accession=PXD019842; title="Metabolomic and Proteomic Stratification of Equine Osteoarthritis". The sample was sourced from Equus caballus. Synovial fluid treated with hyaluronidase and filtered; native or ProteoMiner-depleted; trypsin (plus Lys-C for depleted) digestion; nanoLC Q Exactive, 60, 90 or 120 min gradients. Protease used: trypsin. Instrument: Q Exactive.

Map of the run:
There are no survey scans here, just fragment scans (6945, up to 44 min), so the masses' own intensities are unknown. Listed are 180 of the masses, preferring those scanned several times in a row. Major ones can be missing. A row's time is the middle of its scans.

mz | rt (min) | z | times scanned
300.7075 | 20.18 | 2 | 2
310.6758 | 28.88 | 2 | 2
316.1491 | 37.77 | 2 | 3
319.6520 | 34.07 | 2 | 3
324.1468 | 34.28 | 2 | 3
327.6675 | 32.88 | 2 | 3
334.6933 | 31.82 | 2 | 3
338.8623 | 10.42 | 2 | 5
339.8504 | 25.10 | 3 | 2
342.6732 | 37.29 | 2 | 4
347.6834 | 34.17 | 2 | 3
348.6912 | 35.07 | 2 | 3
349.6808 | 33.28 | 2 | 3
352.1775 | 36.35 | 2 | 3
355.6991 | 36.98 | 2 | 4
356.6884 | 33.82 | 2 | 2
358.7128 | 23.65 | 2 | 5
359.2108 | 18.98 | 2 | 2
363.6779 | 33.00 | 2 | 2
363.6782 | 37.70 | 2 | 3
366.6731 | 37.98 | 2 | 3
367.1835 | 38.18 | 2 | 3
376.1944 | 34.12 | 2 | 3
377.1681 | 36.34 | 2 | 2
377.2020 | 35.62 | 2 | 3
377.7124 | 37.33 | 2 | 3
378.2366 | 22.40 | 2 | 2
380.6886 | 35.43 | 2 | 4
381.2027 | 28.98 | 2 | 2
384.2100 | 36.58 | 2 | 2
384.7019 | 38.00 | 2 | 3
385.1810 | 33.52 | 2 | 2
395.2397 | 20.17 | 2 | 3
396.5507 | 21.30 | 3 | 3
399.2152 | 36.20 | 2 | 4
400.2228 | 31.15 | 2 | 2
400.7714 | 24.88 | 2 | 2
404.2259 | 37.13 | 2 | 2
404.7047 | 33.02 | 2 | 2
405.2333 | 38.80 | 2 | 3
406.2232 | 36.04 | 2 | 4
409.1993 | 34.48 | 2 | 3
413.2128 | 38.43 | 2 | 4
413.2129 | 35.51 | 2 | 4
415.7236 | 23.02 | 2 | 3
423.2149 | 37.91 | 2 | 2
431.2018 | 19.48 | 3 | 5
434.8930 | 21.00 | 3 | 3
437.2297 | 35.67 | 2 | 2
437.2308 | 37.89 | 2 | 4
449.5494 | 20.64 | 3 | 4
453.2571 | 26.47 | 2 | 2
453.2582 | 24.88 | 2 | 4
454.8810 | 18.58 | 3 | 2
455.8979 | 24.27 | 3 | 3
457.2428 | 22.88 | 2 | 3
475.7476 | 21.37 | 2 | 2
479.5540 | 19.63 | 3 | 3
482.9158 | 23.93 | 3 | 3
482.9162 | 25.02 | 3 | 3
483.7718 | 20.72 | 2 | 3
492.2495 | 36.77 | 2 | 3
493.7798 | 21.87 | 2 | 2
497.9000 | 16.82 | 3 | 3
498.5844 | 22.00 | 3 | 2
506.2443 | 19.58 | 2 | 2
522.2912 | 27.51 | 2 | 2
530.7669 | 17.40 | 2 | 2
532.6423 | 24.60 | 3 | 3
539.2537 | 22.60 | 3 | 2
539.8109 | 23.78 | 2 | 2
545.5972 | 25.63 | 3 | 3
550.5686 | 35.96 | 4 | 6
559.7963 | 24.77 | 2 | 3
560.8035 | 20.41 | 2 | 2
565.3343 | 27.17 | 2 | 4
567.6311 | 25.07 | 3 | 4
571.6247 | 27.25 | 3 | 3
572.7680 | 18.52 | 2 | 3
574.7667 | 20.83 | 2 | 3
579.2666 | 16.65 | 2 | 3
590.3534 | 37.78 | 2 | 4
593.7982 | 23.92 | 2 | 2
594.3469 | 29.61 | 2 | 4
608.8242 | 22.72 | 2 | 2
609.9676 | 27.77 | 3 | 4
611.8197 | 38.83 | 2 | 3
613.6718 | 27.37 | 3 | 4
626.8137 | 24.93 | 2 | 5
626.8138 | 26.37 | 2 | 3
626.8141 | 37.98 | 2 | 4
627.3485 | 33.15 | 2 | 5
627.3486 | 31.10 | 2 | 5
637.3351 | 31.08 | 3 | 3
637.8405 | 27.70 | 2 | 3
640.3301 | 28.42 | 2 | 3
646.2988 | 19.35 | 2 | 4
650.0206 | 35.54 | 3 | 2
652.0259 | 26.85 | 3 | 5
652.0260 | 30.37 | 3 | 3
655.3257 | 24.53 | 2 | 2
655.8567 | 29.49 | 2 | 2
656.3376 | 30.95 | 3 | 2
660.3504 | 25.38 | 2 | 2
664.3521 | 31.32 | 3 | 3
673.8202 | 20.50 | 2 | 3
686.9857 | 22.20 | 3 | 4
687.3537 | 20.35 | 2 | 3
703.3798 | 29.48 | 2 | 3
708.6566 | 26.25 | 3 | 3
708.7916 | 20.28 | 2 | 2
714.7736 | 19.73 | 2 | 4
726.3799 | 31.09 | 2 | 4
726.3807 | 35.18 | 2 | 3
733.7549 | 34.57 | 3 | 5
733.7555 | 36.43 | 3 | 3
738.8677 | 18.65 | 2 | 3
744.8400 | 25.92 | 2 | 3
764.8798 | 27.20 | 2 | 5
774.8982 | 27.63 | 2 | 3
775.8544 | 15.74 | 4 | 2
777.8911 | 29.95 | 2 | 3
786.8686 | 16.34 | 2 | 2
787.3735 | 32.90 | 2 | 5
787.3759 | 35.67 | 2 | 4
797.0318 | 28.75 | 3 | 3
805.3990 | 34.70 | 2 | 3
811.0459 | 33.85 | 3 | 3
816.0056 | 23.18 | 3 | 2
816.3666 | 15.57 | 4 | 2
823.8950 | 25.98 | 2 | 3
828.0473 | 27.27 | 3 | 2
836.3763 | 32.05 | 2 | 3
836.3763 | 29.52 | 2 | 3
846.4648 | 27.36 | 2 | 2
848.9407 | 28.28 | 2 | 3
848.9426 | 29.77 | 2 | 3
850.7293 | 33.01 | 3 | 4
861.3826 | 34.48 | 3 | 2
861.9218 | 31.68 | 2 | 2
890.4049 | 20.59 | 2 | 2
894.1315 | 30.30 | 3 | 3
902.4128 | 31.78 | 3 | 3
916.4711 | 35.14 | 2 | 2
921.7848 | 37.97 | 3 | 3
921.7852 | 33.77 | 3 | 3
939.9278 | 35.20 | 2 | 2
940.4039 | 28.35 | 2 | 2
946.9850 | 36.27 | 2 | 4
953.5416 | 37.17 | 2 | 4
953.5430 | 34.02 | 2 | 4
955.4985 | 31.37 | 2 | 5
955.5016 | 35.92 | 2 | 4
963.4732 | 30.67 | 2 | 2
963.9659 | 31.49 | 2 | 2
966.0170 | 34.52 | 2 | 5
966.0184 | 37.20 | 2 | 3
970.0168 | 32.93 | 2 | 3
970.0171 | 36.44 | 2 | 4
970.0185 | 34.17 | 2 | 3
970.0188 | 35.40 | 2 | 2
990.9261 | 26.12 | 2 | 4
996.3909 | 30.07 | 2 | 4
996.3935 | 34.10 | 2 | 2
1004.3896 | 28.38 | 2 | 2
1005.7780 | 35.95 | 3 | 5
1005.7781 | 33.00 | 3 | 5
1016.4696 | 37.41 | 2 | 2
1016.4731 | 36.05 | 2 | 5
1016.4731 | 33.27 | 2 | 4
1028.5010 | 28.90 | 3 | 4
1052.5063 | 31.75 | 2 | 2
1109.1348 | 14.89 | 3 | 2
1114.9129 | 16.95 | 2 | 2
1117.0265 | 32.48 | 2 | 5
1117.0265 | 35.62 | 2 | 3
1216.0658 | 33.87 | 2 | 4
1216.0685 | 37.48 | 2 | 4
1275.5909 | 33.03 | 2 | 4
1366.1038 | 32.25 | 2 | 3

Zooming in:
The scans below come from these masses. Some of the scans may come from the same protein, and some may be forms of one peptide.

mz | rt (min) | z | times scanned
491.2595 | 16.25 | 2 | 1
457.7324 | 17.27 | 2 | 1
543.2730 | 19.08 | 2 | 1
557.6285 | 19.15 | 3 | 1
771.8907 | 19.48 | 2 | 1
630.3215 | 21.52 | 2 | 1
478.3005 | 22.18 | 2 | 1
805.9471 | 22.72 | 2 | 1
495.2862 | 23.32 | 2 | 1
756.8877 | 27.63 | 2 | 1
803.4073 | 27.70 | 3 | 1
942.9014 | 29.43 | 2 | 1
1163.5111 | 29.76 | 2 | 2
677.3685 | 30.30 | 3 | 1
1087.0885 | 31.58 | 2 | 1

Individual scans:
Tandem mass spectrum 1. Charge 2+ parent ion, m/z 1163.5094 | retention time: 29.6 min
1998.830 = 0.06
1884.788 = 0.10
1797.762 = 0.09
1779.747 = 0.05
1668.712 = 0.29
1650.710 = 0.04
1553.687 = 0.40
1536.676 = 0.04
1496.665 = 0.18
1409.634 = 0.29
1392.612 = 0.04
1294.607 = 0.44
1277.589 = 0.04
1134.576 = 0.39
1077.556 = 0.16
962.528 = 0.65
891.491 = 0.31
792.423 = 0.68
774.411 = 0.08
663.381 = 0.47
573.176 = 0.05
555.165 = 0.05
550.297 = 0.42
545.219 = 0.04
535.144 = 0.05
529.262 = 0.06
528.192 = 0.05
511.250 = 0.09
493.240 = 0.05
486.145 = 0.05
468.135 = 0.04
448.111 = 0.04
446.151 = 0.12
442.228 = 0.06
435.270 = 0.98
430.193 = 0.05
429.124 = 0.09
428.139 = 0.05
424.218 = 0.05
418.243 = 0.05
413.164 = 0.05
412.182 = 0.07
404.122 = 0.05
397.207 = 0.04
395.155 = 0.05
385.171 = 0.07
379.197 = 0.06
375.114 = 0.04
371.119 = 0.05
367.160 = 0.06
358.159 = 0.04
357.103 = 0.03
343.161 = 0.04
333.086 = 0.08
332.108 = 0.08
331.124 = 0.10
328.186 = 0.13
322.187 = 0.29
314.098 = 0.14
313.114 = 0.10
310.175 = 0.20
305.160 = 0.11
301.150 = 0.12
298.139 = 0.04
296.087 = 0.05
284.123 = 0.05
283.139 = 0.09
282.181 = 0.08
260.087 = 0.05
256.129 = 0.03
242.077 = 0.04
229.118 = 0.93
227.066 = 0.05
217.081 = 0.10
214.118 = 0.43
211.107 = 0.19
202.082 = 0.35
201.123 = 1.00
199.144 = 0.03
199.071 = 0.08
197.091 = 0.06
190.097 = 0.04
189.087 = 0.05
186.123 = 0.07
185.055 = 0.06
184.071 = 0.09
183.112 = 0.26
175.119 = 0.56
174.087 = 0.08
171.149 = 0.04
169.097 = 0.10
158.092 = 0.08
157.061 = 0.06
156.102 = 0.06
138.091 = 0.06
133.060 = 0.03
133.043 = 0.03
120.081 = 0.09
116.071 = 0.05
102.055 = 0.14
ID: EVVNSEDGSDC(+57.02)GDAVELDLFR
Confidence: 99%
Source protein: Fibrinogen alpha chain (FGA, A0A3Q2HTG2)
Peak identities:
102.055 a1
120.081 immonium F
133.043 immonium C(cam)
158.092 y1-NH3
171.149 int. VV-CO
174.087 int. NS-CO
175.119 y1
184.071 int. NS-H2O
186.123 int. VN-CO
189.087 int. SE-CO
199.071 int. SE-H2O
199.144 int. VV
201.123 a2
202.082 int. NS
211.107 b2-H2O
214.118 int. VN
217.081 int. SE
229.118 b2
242.077 int. DGS-H2O
260.087 int. DGS
283.139 int. VNS-H2O
301.150 int. VNS
305.160 y2-NH3
310.175 b3-H2O
313.114 int. NSE-H2O
314.098 int. SED-H2O
322.187 y2
328.186 b3
331.124 int. NSE
332.108 int. SED
333.086 int. DC(+57.02)G
343.161 int. GDAV
358.159 int. ELD
375.114 int. DGSD
404.122 int. C(+57.02)GDA
418.243 y3-NH3
424.218 b4-H2O
430.193 int. VNSE
435.270 y3
442.228 b4
446.151 int. NSED
448.111 int. DC(+57.02)GD
511.250 b5-H2O
529.262 b5
550.297 y4
663.381 y5
774.411 y6-H2O
792.423 y6
891.491 y7
962.528 y8
1077.556 y9
1134.576 y10
1277.589 y11-NH3
1294.607 y11
1392.612 y12-NH3
1409.634 y12
1496.665 y13
1553.687 y14
1650.710 y15-H2O
1668.712 y15
1779.747 y16-H2O
1797.762 y16
1884.788 y17
1998.830 y18

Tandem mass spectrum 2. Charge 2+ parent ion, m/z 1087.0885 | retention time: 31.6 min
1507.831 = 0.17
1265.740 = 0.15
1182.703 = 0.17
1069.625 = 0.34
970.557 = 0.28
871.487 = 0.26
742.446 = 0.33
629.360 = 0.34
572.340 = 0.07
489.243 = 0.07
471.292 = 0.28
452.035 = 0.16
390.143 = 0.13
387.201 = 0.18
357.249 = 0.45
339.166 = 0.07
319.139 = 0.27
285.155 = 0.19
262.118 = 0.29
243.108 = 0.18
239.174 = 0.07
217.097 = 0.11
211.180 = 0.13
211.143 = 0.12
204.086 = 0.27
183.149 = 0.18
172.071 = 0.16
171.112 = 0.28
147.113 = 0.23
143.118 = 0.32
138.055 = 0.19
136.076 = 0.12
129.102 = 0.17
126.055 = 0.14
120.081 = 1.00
ID: AVFNGLNQM(+15.99)IVVELGTNPLK
Confidence: 99%
Source protein: Decorin (DCN, O46542)
Peak identities:
120.081 immonium F
129.102 y1-H2O
143.118 a2
147.113 y1
171.112 b2
172.071 int. NG
183.149 int. PL-CO
211.143 int. PL
243.108 int. NQ
262.118 int. FN
285.155 int. NGL
319.139 int. FNG
357.249 y3
390.143 int. NQM(+15.99)
471.292 y4
489.243 b5
572.340 y5
629.360 y6
742.446 y7
871.487 y8
970.557 y9
1069.625 y10
1182.703 y11
1265.740 y12-CH4SO

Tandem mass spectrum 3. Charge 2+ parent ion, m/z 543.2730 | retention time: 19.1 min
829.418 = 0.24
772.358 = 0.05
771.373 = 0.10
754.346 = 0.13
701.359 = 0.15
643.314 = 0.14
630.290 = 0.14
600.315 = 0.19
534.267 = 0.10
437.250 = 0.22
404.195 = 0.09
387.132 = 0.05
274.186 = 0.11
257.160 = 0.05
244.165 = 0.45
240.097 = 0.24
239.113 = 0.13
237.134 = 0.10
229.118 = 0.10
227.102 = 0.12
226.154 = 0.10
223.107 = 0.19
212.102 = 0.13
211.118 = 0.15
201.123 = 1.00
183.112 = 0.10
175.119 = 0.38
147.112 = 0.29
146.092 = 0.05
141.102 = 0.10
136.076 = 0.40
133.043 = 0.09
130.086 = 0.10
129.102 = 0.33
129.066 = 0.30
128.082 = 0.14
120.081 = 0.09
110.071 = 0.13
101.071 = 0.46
ID: QQQTYYVR
Confidence: 99%
Source protein: Perilipin 3 (PLIN3, A0A9L0SRM1)
Peak identities:
101.071 a1
136.076 immonium Y
175.119 y1
239.113 b2-H2O
240.097 b2-NH3
257.160 y2-NH3
274.186 y2
437.250 y3
534.267 prec-H2O++
600.315 y4
701.359 y5
829.418 y6

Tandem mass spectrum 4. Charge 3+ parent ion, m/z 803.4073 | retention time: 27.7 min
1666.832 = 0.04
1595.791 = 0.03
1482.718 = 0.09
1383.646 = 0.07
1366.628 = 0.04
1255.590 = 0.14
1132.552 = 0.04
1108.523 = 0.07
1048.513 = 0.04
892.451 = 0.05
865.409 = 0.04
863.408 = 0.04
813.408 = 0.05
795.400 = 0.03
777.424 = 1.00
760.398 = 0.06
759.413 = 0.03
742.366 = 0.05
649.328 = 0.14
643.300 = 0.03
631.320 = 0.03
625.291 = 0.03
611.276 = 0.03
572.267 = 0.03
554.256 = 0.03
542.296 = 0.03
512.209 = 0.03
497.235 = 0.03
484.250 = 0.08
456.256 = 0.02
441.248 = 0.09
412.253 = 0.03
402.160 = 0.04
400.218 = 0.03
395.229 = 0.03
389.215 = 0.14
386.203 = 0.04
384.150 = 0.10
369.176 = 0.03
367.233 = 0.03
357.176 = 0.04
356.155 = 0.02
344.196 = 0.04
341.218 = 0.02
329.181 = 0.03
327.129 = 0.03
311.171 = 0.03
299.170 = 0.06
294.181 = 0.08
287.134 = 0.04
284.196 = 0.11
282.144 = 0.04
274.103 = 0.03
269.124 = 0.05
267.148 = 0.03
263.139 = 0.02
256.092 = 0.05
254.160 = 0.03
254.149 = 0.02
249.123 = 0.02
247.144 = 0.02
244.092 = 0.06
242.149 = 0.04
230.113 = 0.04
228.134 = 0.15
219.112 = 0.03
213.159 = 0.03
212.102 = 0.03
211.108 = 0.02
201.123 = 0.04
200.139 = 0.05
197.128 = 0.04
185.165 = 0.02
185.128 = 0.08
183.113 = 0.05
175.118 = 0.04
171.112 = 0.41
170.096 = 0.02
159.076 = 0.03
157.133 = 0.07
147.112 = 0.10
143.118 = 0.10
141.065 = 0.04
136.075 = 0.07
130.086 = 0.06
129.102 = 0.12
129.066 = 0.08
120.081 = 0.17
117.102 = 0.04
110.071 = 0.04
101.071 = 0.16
ID: IGADGTQVAIVQFTDDPRTEFK
Confidence: 99%
Source protein: Collagen alpha-1(XIV) chain (COL14A1, A0A9L0RD15)
Peak identities:
101.071 immonium Q
120.081 immonium F
129.066 int. GA
129.102 y1-H2O
130.086 y1-NH3
141.065 int. GT-H2O
143.118 a2
147.112 y1
157.133 int. AI-CO
159.076 int. GT
171.112 b2
185.128 int. AI
185.165 int. IV-CO
200.139 int. QV-CO
212.102 int. TQ-H2O
213.159 int. IV
228.134 int. QV
230.113 int. TQ
242.149 b3
244.092 int. GAD
249.123 int. FT
254.160 int. PR
256.092 int. DGT-H2O
269.124 int. GTQ-H2O
274.103 int. DGT
284.196 int. VAI
287.134 int. GTQ
294.181 y2
299.170 int. QVA
329.181 a4
341.218 int. IVQ
357.176 b4
386.203 int. GTQV
389.215 y6++
400.218 int. TQVA
402.160 int. DGTQ
412.253 int. QVAI
484.250 int. PRTE
497.235 b6-H2O
625.291 b7-H2O
631.320 int. PRTEF
643.300 b7
742.366 b8
759.413 y6-H2O
760.398 y6-NH3
777.424 y6
795.400 b9-H2O
813.408 b9
892.451 y7
1108.523 y9
1255.590 y10
1366.628 y11-NH3
1383.646 y11
1482.718 y12
1595.791 y13
1666.832 y14

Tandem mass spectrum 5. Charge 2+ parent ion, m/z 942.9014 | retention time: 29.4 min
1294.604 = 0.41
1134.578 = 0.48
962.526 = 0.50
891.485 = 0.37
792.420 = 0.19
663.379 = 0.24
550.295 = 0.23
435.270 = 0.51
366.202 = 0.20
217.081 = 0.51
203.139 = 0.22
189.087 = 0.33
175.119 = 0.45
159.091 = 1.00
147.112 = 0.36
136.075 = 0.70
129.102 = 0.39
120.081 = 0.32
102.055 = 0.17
Compared with scan 1, this peptide measures about 441.22 Da lighter. The peaks in common include that scan's y3, y4, y5, y6, y7, y8, y10 and y11.
ID: SEDGSDC(+57.02)GDAVELDLFR
Confidence: 99%
Source protein: Fibrinogen alpha chain (FGA, A0A3Q2HTG2)
Peak identities:
102.055 immonium E
120.081 immonium F
175.119 y1
189.087 a2
217.081 b2
435.270 y3
550.295 y4
663.379 y5
792.420 y6
891.485 y7
962.526 y8
1134.578 y10
1294.604 y11

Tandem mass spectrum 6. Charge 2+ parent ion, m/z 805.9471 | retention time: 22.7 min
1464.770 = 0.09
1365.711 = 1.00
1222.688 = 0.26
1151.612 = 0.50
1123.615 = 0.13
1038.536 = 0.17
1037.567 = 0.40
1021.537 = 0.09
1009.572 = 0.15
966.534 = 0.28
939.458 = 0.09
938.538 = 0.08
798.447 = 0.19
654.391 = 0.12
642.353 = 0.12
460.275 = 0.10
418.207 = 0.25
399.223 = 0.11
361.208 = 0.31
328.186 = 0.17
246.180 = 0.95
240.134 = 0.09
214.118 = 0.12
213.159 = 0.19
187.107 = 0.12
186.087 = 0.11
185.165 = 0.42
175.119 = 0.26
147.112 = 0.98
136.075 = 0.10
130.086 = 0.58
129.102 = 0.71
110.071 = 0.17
ID: VLDAVRGSPAANVDVK
Confidence: 99%
Source protein: Transthyretin (TTR, F6UL68)
Peak identities:
129.102 y1-H2O
130.086 y1-NH3
147.112 y1
185.165 a2
186.087 int. AN
213.159 b2
214.118 int. NV
240.134 int. PAA
246.180 y2
328.186 b3
361.208 y3
399.223 b4
460.275 y4
642.353 y13++
654.391 b6
798.447 b8
938.538 a10
966.534 b10
1009.572 a11
1037.567 b11
1123.615 a12
1151.612 b12
1365.711 b14
1464.770 b15

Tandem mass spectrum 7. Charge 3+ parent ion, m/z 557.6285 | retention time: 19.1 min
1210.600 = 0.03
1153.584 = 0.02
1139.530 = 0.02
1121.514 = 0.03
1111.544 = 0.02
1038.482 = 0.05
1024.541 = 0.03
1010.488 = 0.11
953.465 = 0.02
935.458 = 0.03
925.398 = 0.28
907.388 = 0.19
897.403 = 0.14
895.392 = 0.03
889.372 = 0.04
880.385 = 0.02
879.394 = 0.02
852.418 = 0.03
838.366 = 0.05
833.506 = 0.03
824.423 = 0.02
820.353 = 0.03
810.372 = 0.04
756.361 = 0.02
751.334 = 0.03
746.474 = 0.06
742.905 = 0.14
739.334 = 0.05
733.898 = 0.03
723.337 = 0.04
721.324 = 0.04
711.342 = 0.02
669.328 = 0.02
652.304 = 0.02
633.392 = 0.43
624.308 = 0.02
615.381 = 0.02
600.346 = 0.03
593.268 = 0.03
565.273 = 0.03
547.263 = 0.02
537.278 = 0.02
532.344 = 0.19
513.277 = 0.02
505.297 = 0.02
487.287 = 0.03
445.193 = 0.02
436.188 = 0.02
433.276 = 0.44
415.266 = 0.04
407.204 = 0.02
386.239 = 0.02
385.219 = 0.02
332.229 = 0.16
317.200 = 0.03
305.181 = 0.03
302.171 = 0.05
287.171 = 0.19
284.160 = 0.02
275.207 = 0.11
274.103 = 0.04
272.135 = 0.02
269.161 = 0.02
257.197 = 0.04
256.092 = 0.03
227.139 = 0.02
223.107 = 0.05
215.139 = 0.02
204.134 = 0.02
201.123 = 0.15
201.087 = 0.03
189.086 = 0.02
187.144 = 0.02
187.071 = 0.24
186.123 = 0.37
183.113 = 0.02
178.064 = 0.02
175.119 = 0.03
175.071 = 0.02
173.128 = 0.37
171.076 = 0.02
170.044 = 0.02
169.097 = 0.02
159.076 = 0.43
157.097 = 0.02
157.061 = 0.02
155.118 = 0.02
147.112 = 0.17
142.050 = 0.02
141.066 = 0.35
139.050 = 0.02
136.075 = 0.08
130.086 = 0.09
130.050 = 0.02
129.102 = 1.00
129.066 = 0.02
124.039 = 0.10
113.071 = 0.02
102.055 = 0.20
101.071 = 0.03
ID: GESYRGTSSITVTGKK
Confidence: 99%
Source protein: Plasminogen (PLG, A0A9L0SQ87)
Peak identities:
102.055 immonium E
129.102 y1-H2O
130.086 y1-NH3
136.075 immonium Y
147.112 y1
157.061 int. SS-H2O
159.076 a2
171.076 int. TS-H2O
173.128 int. SI-CO
175.071 int. SS
183.113 int. SI-H2O
186.123 int. GK
187.071 b2
187.144 int. IT-CO
189.086 int. TS
201.123 int. SI
215.139 int. IT
256.092 b3-H2O
257.197 y2-H2O
269.161 int. TGK-H2O
274.103 b3
275.207 y2
284.160 int. SIT-H2O
287.171 int. TGK
302.171 int. SIT
317.200 y6++
332.229 y3
386.239 int. VTGK
407.204 int. SYR
415.266 y4-H2O
433.276 y4
532.344 y5
565.273 a5
593.268 b5
615.381 y6-H2O
633.392 y6
723.337 a7
733.898 y14-H2O++
742.905 y14++
746.474 y7
751.334 b7
810.372 a8
820.353 b8-H2O
833.506 y8
838.366 b8
897.403 a9
907.388 b9-H2O
925.398 b9
1010.488 a10
1038.482 b10
1121.514 b11-H2O
1139.530 b11

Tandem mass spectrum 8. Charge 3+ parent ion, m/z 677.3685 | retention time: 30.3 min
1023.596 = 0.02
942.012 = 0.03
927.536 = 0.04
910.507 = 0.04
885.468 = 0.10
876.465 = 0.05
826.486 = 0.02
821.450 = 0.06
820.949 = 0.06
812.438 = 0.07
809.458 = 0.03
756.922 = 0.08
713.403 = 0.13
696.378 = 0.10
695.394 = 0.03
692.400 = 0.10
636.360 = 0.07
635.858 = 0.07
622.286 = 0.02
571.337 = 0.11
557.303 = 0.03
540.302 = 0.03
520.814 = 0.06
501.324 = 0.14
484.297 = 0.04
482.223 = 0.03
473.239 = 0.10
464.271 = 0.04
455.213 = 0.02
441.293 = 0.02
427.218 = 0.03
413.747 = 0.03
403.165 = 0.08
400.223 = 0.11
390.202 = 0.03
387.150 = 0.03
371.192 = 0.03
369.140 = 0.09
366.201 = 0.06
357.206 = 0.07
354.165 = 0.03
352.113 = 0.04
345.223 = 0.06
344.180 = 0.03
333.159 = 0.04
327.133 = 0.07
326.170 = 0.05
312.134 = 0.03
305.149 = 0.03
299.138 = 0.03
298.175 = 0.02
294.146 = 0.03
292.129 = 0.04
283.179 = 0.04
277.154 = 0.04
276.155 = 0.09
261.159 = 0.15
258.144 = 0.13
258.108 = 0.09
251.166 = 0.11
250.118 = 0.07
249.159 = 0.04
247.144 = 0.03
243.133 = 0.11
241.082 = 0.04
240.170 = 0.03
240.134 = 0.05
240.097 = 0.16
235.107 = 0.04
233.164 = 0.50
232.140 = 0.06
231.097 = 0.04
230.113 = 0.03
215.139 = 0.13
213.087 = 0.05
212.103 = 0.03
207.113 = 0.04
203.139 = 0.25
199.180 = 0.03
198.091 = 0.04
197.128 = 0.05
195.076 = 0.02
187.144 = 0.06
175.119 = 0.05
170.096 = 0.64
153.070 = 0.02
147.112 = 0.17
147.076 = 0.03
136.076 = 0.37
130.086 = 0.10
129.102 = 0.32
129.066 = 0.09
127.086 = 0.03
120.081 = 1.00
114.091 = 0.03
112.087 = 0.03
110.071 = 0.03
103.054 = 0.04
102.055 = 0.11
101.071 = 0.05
ID: FLEQELETITIPDLRGR
Confidence: 99%
Source protein: Phospholipid transfer protein (PLTP, F7CR03)
Peak identities:
101.071 immonium Q
102.055 immonium E
112.087 immonium R-NH3
120.081 immonium F
175.119 y1
232.140 y2
233.164 a2
251.166 y4++
261.159 b2
326.170 int. IPD
344.180 int. LET
357.206 y6++
369.140 int. EQE-H2O
371.192 int. LEQ
387.150 int. EQE
390.202 b3
413.747 y7++
427.218 int. TIPD
464.271 y8++
484.297 y4-NH3
501.324 y4
520.814 y9++
571.337 y10++
635.858 y11++
636.360 y11++ iso1
692.400 y12++
695.394 y6-H2O
696.378 y6-NH3
713.403 y6
756.922 y13++
809.458 y7-NH3
812.438 y14-NH3++
820.949 y14++
821.450 y14++ iso1
826.486 y7
876.465 y15-H2O++
885.468 y15++
910.507 y8-NH3
927.536 y8
942.012 y16++
1023.596 y9-NH3

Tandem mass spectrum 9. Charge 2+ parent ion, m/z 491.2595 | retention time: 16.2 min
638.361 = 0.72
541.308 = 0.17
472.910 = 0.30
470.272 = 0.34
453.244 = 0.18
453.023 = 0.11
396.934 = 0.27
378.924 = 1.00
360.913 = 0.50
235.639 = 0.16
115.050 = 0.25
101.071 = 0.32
ID: GGQTPAPPTR
Confidence: 90%
Source protein: Scinderin (SCIN, A0A3Q2KS36)
Peak identities:
101.071 immonium Q
115.050 b2
453.244 y4-NH3
470.272 y4
541.308 y5
638.361 y6

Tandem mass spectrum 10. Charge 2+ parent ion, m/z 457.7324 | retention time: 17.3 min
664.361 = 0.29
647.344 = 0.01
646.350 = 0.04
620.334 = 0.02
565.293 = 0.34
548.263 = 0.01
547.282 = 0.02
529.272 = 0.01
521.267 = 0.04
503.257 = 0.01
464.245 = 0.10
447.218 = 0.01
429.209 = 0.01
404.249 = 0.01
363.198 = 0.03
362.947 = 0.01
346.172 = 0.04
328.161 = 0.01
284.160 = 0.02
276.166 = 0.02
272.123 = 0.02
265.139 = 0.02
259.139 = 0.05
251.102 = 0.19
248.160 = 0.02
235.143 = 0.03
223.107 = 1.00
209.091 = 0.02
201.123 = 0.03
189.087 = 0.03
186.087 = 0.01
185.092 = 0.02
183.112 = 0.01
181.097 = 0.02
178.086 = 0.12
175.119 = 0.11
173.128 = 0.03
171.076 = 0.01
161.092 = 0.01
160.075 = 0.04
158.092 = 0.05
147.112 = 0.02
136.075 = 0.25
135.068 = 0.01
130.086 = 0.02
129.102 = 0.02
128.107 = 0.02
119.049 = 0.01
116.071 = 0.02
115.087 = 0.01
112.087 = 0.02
ID: SYVTTSTR
Confidence: 99%
Source protein: Vimentin (VIM, F7B5C4)
Peak identities:
112.087 immonium R-NH3
136.075 immonium Y
158.092 y1-NH3
161.092 int. TS-CO
171.076 int. TS-H2O
173.128 int. VT-CO
175.119 y1
183.112 int. VT-H2O
189.087 int. TS
201.123 int. VT
223.107 a2
251.102 b2
259.139 y2-NH3
276.166 y2
346.172 y3-NH3
363.198 y3
447.218 y4-NH3
464.245 y4
547.282 y5-H2O
548.263 y5-NH3
565.293 y5
646.350 y6-H2O
664.361 y6

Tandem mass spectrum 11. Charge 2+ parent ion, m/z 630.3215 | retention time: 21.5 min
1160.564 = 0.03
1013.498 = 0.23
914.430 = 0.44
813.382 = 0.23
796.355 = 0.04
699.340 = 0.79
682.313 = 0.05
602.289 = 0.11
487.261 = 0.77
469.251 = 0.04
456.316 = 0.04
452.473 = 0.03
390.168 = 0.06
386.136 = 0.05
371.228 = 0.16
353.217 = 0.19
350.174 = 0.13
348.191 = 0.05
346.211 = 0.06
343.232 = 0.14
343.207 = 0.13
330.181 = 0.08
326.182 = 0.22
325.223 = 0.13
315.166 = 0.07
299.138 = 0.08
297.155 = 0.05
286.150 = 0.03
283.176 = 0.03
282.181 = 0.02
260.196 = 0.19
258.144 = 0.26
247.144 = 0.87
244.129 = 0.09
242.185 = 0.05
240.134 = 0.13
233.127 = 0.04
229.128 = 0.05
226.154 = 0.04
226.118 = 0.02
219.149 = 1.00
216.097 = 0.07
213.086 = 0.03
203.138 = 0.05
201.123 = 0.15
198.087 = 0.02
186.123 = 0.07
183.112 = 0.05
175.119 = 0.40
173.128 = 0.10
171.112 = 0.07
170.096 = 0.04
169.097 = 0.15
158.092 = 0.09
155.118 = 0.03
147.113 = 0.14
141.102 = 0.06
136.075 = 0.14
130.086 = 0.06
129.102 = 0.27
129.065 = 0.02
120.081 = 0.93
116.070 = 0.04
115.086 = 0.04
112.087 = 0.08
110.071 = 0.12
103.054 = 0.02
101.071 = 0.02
ID: VFVTNPDGSPAR
Confidence: 99%
Source protein: Complement C3 (C3, A0A9L0RG95)
Peak identities:
112.087 immonium R-NH3
120.081 immonium F
141.102 int. PA-CO
158.092 y1-NH3
169.097 int. PA
173.128 int. VT-CO
175.119 y1
183.112 int. VT-H2O
198.087 int. TN-H2O
201.123 int. VT
213.086 int. PD
216.097 int. TN
219.149 a2
229.128 y2-NH3
247.144 b2
297.155 int. VTN-H2O
315.166 int. VTN
326.182 y3-NH3
330.181 int. FVT-H2O
343.207 y3
346.211 b3
348.191 int. FVT
350.174 y7++
469.251 y5-H2O
487.261 y5
602.289 y6
682.313 y7-NH3
699.340 y7
796.355 y8-NH3
813.382 y8
914.430 y9
1013.498 y10
1160.564 y11

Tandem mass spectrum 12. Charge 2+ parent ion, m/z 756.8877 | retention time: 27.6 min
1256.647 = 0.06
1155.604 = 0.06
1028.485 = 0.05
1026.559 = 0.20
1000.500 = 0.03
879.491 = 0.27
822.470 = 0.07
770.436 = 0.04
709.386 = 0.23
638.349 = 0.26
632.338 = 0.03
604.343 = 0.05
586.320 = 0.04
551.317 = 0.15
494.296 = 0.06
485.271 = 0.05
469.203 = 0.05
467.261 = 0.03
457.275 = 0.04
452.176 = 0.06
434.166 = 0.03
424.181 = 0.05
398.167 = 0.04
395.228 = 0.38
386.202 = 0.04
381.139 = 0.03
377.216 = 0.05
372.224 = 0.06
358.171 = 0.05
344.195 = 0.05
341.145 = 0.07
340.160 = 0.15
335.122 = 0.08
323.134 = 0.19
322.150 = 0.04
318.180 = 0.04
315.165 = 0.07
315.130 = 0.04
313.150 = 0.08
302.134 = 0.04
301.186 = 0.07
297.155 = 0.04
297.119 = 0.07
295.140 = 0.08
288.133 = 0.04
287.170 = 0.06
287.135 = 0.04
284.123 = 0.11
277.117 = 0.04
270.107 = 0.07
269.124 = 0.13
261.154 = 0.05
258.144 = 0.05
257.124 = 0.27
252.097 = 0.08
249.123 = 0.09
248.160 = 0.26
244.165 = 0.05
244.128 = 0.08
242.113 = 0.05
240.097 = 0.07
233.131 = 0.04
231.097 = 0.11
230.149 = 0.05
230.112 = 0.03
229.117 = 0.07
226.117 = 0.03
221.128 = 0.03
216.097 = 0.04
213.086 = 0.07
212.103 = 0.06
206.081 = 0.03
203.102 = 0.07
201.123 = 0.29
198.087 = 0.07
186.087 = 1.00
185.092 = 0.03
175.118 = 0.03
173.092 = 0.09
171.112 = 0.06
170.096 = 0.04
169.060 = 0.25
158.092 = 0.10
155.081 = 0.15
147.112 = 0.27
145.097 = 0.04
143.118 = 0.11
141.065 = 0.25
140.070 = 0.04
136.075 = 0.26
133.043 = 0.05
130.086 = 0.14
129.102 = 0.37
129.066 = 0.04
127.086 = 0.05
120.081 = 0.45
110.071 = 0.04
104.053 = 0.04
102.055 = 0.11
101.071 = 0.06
ID: ANATEFGLASGVFTK
Confidence: 99%
Source protein: 10-formyltetrahydrofolate dehydrogenase (ALDH1L1, H9H007)
Peak identities:
102.055 immonium E
120.081 immonium F
129.102 y1-H2O
130.086 y1-NH3
143.118 int. GL-CO
145.097 int. AT-CO
147.112 y1
155.081 int. AT-H2O
158.092 a2
169.060 b2-NH3
171.112 int. GL
173.092 int. AT
186.087 b2
198.087 int. ASG-H2O
203.102 int. TE-CO
213.086 int. TE-H2O
216.097 int. ASG
221.128 int. FT-CO
226.117 int. SGV-H2O
230.149 y2-H2O
231.097 int. TE
240.097 b3-NH3
244.128 int. SGV
248.160 y2
249.123 int. FT
257.124 b3
269.124 int. NAT-H2O
277.117 int. EF
284.123 int. ATE-H2O
287.135 int. NAT
302.134 int. ATE
315.165 int. ASGV
318.180 int. FGL
340.160 b4-H2O
341.145 b4-NH3
358.171 b4
377.216 y3-H2O
395.228 y3
469.203 b5-H2O
494.296 y4
551.317 y5
638.349 y6
709.386 y7
822.470 y8
879.491 y9
1026.559 y10
1155.604 y11
1256.647 y12

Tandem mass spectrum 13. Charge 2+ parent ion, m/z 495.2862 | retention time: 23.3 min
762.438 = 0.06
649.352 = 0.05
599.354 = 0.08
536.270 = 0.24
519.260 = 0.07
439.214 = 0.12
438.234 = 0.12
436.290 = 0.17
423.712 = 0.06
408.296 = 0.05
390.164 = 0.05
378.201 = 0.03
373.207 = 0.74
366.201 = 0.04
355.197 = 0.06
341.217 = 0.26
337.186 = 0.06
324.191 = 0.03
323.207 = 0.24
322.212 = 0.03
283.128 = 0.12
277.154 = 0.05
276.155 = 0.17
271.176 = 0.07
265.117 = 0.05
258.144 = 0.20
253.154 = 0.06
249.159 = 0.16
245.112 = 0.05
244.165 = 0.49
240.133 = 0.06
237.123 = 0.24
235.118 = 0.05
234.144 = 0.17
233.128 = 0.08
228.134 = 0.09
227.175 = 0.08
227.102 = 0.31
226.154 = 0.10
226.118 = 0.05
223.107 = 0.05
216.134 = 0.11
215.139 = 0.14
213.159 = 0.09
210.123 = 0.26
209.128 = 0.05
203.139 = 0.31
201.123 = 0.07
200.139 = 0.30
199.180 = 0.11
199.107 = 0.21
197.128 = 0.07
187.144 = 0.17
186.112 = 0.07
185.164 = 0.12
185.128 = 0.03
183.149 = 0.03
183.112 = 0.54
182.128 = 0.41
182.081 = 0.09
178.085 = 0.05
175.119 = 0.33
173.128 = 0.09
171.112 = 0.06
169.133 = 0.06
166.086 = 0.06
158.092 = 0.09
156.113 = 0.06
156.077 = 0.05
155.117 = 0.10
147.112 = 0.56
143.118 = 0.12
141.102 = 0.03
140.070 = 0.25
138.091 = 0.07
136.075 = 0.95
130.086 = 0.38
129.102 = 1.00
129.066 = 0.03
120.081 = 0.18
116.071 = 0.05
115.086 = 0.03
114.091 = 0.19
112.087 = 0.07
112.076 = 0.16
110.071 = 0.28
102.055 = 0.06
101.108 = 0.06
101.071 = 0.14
ID: QVLLYPEK
Confidence: 99%
Source protein: Apolipoprotein B (APOB, A0A3Q2HRX3)
Peak identities:
101.071 a1
101.108 immonium K
102.055 immonium E
129.102 y1-H2O
130.086 y1-NH3
136.075 immonium Y
147.112 y1
200.139 a2
210.123 b2-H2O
228.134 b2
258.144 y2-H2O
276.155 y2
323.207 b3-H2O
324.191 b3-NH3
341.217 b3
355.197 y3-H2O
373.207 y3
390.164 int. YPE
436.290 b4-H2O
536.270 y4
599.354 b5-H2O
649.352 y5
762.438 y6

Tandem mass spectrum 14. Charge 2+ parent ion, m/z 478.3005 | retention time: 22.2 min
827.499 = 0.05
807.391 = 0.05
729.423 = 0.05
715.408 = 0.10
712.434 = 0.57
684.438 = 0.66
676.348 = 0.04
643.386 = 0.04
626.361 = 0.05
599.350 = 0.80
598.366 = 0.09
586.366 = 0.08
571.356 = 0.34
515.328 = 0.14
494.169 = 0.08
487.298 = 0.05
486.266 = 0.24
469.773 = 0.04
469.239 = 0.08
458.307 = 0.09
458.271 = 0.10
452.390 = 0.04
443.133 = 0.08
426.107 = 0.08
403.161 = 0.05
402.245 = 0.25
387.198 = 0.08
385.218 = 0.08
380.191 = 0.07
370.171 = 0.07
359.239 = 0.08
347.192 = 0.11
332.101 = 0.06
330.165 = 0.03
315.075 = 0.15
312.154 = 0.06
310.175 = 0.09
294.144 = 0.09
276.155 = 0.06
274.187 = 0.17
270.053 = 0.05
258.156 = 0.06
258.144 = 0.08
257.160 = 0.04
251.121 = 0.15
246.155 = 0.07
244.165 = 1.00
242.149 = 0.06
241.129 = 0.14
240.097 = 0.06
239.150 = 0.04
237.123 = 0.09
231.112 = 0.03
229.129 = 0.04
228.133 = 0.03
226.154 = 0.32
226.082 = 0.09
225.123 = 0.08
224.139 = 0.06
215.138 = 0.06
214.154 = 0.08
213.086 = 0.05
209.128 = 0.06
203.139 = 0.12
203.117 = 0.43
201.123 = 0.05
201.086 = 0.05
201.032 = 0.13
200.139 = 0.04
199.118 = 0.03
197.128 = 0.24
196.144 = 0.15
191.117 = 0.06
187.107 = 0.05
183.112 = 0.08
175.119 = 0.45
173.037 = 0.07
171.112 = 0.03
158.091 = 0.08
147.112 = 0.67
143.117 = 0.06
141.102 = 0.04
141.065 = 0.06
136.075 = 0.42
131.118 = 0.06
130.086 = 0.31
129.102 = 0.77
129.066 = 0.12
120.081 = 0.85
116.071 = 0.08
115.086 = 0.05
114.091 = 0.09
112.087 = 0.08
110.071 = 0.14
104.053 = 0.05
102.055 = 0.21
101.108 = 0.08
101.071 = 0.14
ID: TREVLLPK
Confidence: 99%
Source protein: Serpin family D member 1 (SERPIND1, F7BM31)
Peak identities:
101.108 immonium K
102.055 immonium E
112.087 immonium R-NH3
129.102 y1-H2O
130.086 y1-NH3
147.112 y1
226.154 y2-H2O
241.129 b2-NH3
244.165 y2
258.156 b2
370.171 b3-NH3
385.218 int. REV
387.198 b3
458.271 a4
469.239 b4-NH3
486.266 b4
571.356 a5
599.350 b5
684.438 a6
712.434 b6

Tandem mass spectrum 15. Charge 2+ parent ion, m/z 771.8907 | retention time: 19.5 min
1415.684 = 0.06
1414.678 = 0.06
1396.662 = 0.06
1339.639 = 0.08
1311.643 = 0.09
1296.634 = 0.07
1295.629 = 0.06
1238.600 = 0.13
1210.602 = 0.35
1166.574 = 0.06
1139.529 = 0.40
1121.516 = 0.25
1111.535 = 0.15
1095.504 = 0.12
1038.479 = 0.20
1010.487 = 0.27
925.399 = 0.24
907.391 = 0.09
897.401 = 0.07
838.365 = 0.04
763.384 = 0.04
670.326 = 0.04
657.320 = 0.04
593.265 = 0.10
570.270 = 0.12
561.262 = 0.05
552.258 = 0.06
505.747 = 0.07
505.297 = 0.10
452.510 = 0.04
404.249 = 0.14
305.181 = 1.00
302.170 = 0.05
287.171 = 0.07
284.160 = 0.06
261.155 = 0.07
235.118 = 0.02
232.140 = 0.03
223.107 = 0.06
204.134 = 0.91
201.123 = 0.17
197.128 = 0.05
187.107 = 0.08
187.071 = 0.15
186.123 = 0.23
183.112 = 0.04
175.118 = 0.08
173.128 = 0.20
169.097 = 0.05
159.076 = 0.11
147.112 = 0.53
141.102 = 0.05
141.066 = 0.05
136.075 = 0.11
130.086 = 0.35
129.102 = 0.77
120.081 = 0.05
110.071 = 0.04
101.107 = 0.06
Compared with scan 7, this peptide measures about 128.10 Da lighter. The peaks in common include that scan's b2, b5, b8, b9, b10, b11 and y1. Moved by the same mass: that scan's y3 to 204.134 (y2 here), y4 to 305.181 (y3 here), y5 to 404.249 (y4 here), y6 to 505.297 (y5 here).
ID: GESYRGTSSITVTGK
Confidence: 99%
Source protein: Plasminogen (PLG, A0A9L0SQ87)
Peak identities:
101.107 immonium K
129.102 y1-H2O
130.086 y1-NH3
136.075 immonium Y
147.112 y1
159.076 a2
173.128 int. SI-CO
183.112 int. SI-H2O
186.123 y2-H2O
187.071 b2
187.107 y2-NH3
201.123 int. SI
204.134 y2
284.160 int. SIT-H2O
287.171 y3-H2O
302.170 int. SIT
305.181 y3
404.249 y4
505.297 y5
561.262 b11-H2O++
570.270 b11++
593.265 b5
670.326 b13++
763.384 prec-NH3++
838.365 b8
897.401 a9
907.391 b9-H2O
925.399 b9
1010.487 a10
1038.479 b10
1111.535 a11
1121.516 b11-H2O
1139.529 b11
1210.602 a12
1238.600 b12
1311.643 a13
1339.639 b13
1396.662 b14

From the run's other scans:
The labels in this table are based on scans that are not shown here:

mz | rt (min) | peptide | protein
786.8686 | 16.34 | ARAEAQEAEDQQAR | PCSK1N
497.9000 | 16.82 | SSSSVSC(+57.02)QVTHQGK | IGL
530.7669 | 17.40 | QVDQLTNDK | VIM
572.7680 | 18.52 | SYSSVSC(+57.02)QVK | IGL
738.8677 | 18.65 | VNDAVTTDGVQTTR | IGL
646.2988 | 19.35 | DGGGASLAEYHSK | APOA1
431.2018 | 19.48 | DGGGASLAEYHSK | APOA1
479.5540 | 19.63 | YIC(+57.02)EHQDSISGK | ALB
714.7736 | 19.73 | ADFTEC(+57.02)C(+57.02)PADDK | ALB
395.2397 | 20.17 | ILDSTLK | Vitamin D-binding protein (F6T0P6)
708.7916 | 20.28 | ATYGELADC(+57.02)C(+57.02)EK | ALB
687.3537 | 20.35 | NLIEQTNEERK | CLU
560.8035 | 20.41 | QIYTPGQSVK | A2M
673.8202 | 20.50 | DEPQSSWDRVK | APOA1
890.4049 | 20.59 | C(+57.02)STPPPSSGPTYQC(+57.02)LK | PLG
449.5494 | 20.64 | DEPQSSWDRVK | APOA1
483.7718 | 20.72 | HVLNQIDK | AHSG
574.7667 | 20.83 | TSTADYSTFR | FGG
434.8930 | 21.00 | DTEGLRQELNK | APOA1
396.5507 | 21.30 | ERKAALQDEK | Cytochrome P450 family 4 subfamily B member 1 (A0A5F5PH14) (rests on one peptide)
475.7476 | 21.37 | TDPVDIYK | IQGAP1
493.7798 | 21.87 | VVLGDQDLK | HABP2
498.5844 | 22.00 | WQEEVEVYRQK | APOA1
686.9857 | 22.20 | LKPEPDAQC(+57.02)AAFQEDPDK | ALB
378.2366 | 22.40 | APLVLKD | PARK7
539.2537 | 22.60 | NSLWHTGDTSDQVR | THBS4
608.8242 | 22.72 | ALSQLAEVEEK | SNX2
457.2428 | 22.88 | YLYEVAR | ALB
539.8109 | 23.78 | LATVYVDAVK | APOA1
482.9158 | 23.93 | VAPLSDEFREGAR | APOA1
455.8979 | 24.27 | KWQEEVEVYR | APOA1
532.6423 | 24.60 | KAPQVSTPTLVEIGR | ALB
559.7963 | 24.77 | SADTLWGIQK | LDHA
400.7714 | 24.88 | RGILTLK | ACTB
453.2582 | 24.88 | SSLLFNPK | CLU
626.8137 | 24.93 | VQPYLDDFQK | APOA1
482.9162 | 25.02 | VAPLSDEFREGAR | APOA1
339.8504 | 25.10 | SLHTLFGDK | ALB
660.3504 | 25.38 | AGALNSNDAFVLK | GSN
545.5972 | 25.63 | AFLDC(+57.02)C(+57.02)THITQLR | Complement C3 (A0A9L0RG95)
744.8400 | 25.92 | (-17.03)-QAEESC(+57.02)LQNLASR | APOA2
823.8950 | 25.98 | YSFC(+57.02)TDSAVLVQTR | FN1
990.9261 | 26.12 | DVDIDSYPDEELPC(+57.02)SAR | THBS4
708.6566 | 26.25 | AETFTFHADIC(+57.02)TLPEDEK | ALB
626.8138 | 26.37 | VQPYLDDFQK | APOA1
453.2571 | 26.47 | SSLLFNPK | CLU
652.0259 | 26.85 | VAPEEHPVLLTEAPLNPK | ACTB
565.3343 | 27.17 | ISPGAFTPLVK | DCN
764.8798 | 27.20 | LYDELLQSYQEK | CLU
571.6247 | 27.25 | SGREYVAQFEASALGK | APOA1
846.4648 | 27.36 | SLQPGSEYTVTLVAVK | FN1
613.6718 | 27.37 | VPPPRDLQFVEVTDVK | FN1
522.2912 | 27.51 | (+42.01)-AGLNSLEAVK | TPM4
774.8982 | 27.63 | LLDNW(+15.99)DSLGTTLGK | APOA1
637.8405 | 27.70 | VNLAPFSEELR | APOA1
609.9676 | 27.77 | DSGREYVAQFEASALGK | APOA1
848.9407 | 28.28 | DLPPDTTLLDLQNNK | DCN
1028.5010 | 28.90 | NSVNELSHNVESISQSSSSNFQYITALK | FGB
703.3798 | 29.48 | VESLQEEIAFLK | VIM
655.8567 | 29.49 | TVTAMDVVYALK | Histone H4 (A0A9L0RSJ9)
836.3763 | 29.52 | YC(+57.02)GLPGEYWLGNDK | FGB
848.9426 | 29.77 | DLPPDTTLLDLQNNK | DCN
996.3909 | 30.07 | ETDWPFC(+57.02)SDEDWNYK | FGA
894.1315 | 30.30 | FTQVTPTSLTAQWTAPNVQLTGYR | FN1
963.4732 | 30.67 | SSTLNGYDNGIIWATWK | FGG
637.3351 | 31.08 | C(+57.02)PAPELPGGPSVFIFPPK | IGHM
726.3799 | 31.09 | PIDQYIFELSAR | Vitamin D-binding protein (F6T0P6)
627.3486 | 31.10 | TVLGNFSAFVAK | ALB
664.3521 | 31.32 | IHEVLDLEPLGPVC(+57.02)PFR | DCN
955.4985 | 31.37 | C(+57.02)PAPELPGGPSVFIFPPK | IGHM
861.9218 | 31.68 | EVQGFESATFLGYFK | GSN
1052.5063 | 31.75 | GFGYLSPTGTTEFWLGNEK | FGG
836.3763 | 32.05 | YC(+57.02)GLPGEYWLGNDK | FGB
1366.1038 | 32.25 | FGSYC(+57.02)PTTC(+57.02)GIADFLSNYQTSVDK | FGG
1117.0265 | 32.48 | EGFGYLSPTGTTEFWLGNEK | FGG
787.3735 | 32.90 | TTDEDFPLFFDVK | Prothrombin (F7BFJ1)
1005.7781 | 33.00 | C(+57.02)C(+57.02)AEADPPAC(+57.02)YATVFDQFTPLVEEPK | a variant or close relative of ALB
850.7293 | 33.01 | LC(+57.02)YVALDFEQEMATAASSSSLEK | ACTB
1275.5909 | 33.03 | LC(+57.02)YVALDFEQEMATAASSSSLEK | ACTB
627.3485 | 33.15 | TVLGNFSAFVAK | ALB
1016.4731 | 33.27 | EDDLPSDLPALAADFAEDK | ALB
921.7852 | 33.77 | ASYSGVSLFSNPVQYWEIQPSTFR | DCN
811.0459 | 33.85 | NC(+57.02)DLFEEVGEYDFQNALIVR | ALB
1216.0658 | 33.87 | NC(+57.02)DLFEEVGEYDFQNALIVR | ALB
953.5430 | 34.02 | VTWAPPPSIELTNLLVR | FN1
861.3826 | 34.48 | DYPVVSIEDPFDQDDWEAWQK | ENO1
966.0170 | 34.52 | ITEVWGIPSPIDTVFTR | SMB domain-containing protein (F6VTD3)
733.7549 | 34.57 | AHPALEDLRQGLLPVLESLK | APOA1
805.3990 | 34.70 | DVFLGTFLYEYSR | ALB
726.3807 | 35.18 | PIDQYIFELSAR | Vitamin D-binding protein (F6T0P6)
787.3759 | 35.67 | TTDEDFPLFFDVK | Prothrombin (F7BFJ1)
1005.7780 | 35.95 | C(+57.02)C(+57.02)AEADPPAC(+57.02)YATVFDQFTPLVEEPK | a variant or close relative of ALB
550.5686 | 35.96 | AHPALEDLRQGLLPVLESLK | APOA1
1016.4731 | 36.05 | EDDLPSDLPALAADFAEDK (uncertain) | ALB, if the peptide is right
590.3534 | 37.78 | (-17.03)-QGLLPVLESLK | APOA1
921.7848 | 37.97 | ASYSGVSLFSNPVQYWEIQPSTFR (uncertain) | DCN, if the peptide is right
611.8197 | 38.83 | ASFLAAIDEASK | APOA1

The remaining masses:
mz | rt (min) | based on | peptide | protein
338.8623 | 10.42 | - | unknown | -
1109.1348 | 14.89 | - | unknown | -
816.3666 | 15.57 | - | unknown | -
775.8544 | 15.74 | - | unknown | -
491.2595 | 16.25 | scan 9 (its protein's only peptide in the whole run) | GGQTPAPPTR | SCIN (rests on one peptide)
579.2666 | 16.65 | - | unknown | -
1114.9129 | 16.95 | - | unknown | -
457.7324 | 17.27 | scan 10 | SYVTTSTR | VIM
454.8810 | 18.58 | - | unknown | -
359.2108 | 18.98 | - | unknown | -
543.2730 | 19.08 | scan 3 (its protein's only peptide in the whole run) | QQQTYYVR | PLIN3 (rests on one peptide)
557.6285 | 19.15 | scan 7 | GESYRGTSSITVTGKK | PLG
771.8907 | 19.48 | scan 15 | GESYRGTSSITVTGK | PLG
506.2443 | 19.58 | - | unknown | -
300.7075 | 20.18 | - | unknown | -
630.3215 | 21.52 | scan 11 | VFVTNPDGSPAR | Complement C3 (A0A9L0RG95)
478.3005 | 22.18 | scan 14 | TREVLLPK | SERPIND1
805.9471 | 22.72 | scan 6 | VLDAVRGSPAANVDVK | TTR
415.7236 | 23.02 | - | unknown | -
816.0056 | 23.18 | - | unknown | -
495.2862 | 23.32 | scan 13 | QVLLYPEK | APOB
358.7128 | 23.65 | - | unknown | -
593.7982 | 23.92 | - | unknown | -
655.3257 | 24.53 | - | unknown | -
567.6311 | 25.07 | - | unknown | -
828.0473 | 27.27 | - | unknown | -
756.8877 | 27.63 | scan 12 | ANATEFGLASGVFTK | ALDH1L1
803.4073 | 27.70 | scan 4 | IGADGTQVAIVQFTDDPRTEFK | COL14A1
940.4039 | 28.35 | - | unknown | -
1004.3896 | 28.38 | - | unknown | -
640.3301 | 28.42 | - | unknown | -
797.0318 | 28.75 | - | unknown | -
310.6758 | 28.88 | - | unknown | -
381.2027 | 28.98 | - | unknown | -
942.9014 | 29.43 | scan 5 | SEDGSDC(+57.02)GDAVELDLFR | FGA
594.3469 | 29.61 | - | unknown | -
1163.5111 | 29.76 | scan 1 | EVVNSEDGSDC(+57.02)GDAVELDLFR | FGA
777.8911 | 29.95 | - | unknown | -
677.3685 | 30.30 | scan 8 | FLEQELETITIPDLRGR | PLTP
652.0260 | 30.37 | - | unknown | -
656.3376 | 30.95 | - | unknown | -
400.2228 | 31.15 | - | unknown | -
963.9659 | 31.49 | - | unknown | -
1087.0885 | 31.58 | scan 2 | AVFNGLNQM(+15.99)IVVELGTNPLK | DCN
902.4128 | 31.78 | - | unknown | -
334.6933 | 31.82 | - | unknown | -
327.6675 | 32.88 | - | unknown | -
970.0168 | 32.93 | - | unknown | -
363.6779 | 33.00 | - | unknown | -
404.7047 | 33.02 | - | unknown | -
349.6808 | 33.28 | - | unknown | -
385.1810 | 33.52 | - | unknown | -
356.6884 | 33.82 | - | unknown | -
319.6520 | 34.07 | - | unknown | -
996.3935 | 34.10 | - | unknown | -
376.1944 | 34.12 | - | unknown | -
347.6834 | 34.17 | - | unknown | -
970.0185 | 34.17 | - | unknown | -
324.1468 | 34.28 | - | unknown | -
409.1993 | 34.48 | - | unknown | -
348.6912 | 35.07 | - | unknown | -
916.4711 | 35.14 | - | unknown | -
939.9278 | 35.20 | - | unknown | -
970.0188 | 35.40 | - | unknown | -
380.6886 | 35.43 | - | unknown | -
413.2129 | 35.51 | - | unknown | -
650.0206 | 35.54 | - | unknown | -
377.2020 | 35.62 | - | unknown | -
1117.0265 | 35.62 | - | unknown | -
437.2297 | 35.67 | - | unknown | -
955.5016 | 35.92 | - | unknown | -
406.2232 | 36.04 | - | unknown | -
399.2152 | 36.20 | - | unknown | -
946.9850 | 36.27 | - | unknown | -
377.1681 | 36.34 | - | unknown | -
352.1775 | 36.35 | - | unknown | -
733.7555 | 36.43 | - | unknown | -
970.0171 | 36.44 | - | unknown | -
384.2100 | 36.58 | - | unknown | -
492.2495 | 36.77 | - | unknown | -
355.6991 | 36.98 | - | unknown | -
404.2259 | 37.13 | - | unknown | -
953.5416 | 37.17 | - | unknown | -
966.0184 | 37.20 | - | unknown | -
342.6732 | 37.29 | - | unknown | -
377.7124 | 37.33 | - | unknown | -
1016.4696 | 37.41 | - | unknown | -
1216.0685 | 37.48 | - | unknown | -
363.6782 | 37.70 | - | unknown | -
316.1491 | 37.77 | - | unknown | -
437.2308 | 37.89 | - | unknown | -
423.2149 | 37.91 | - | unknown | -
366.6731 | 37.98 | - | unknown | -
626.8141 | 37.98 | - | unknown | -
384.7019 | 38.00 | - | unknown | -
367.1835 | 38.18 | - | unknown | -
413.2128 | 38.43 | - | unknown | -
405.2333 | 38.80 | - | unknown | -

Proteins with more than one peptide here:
- Scans 1 and 5: 2 peptides of Fibrinogen alpha chain (FGA, A0A3Q2HTG2). These scans cover residues 587-607 of its 733 residues.
- Scans 7 and 15: 2 peptides of Plasminogen (PLG, A0A9L0SQ87). These scans cover residues 449-464 of its 878 residues.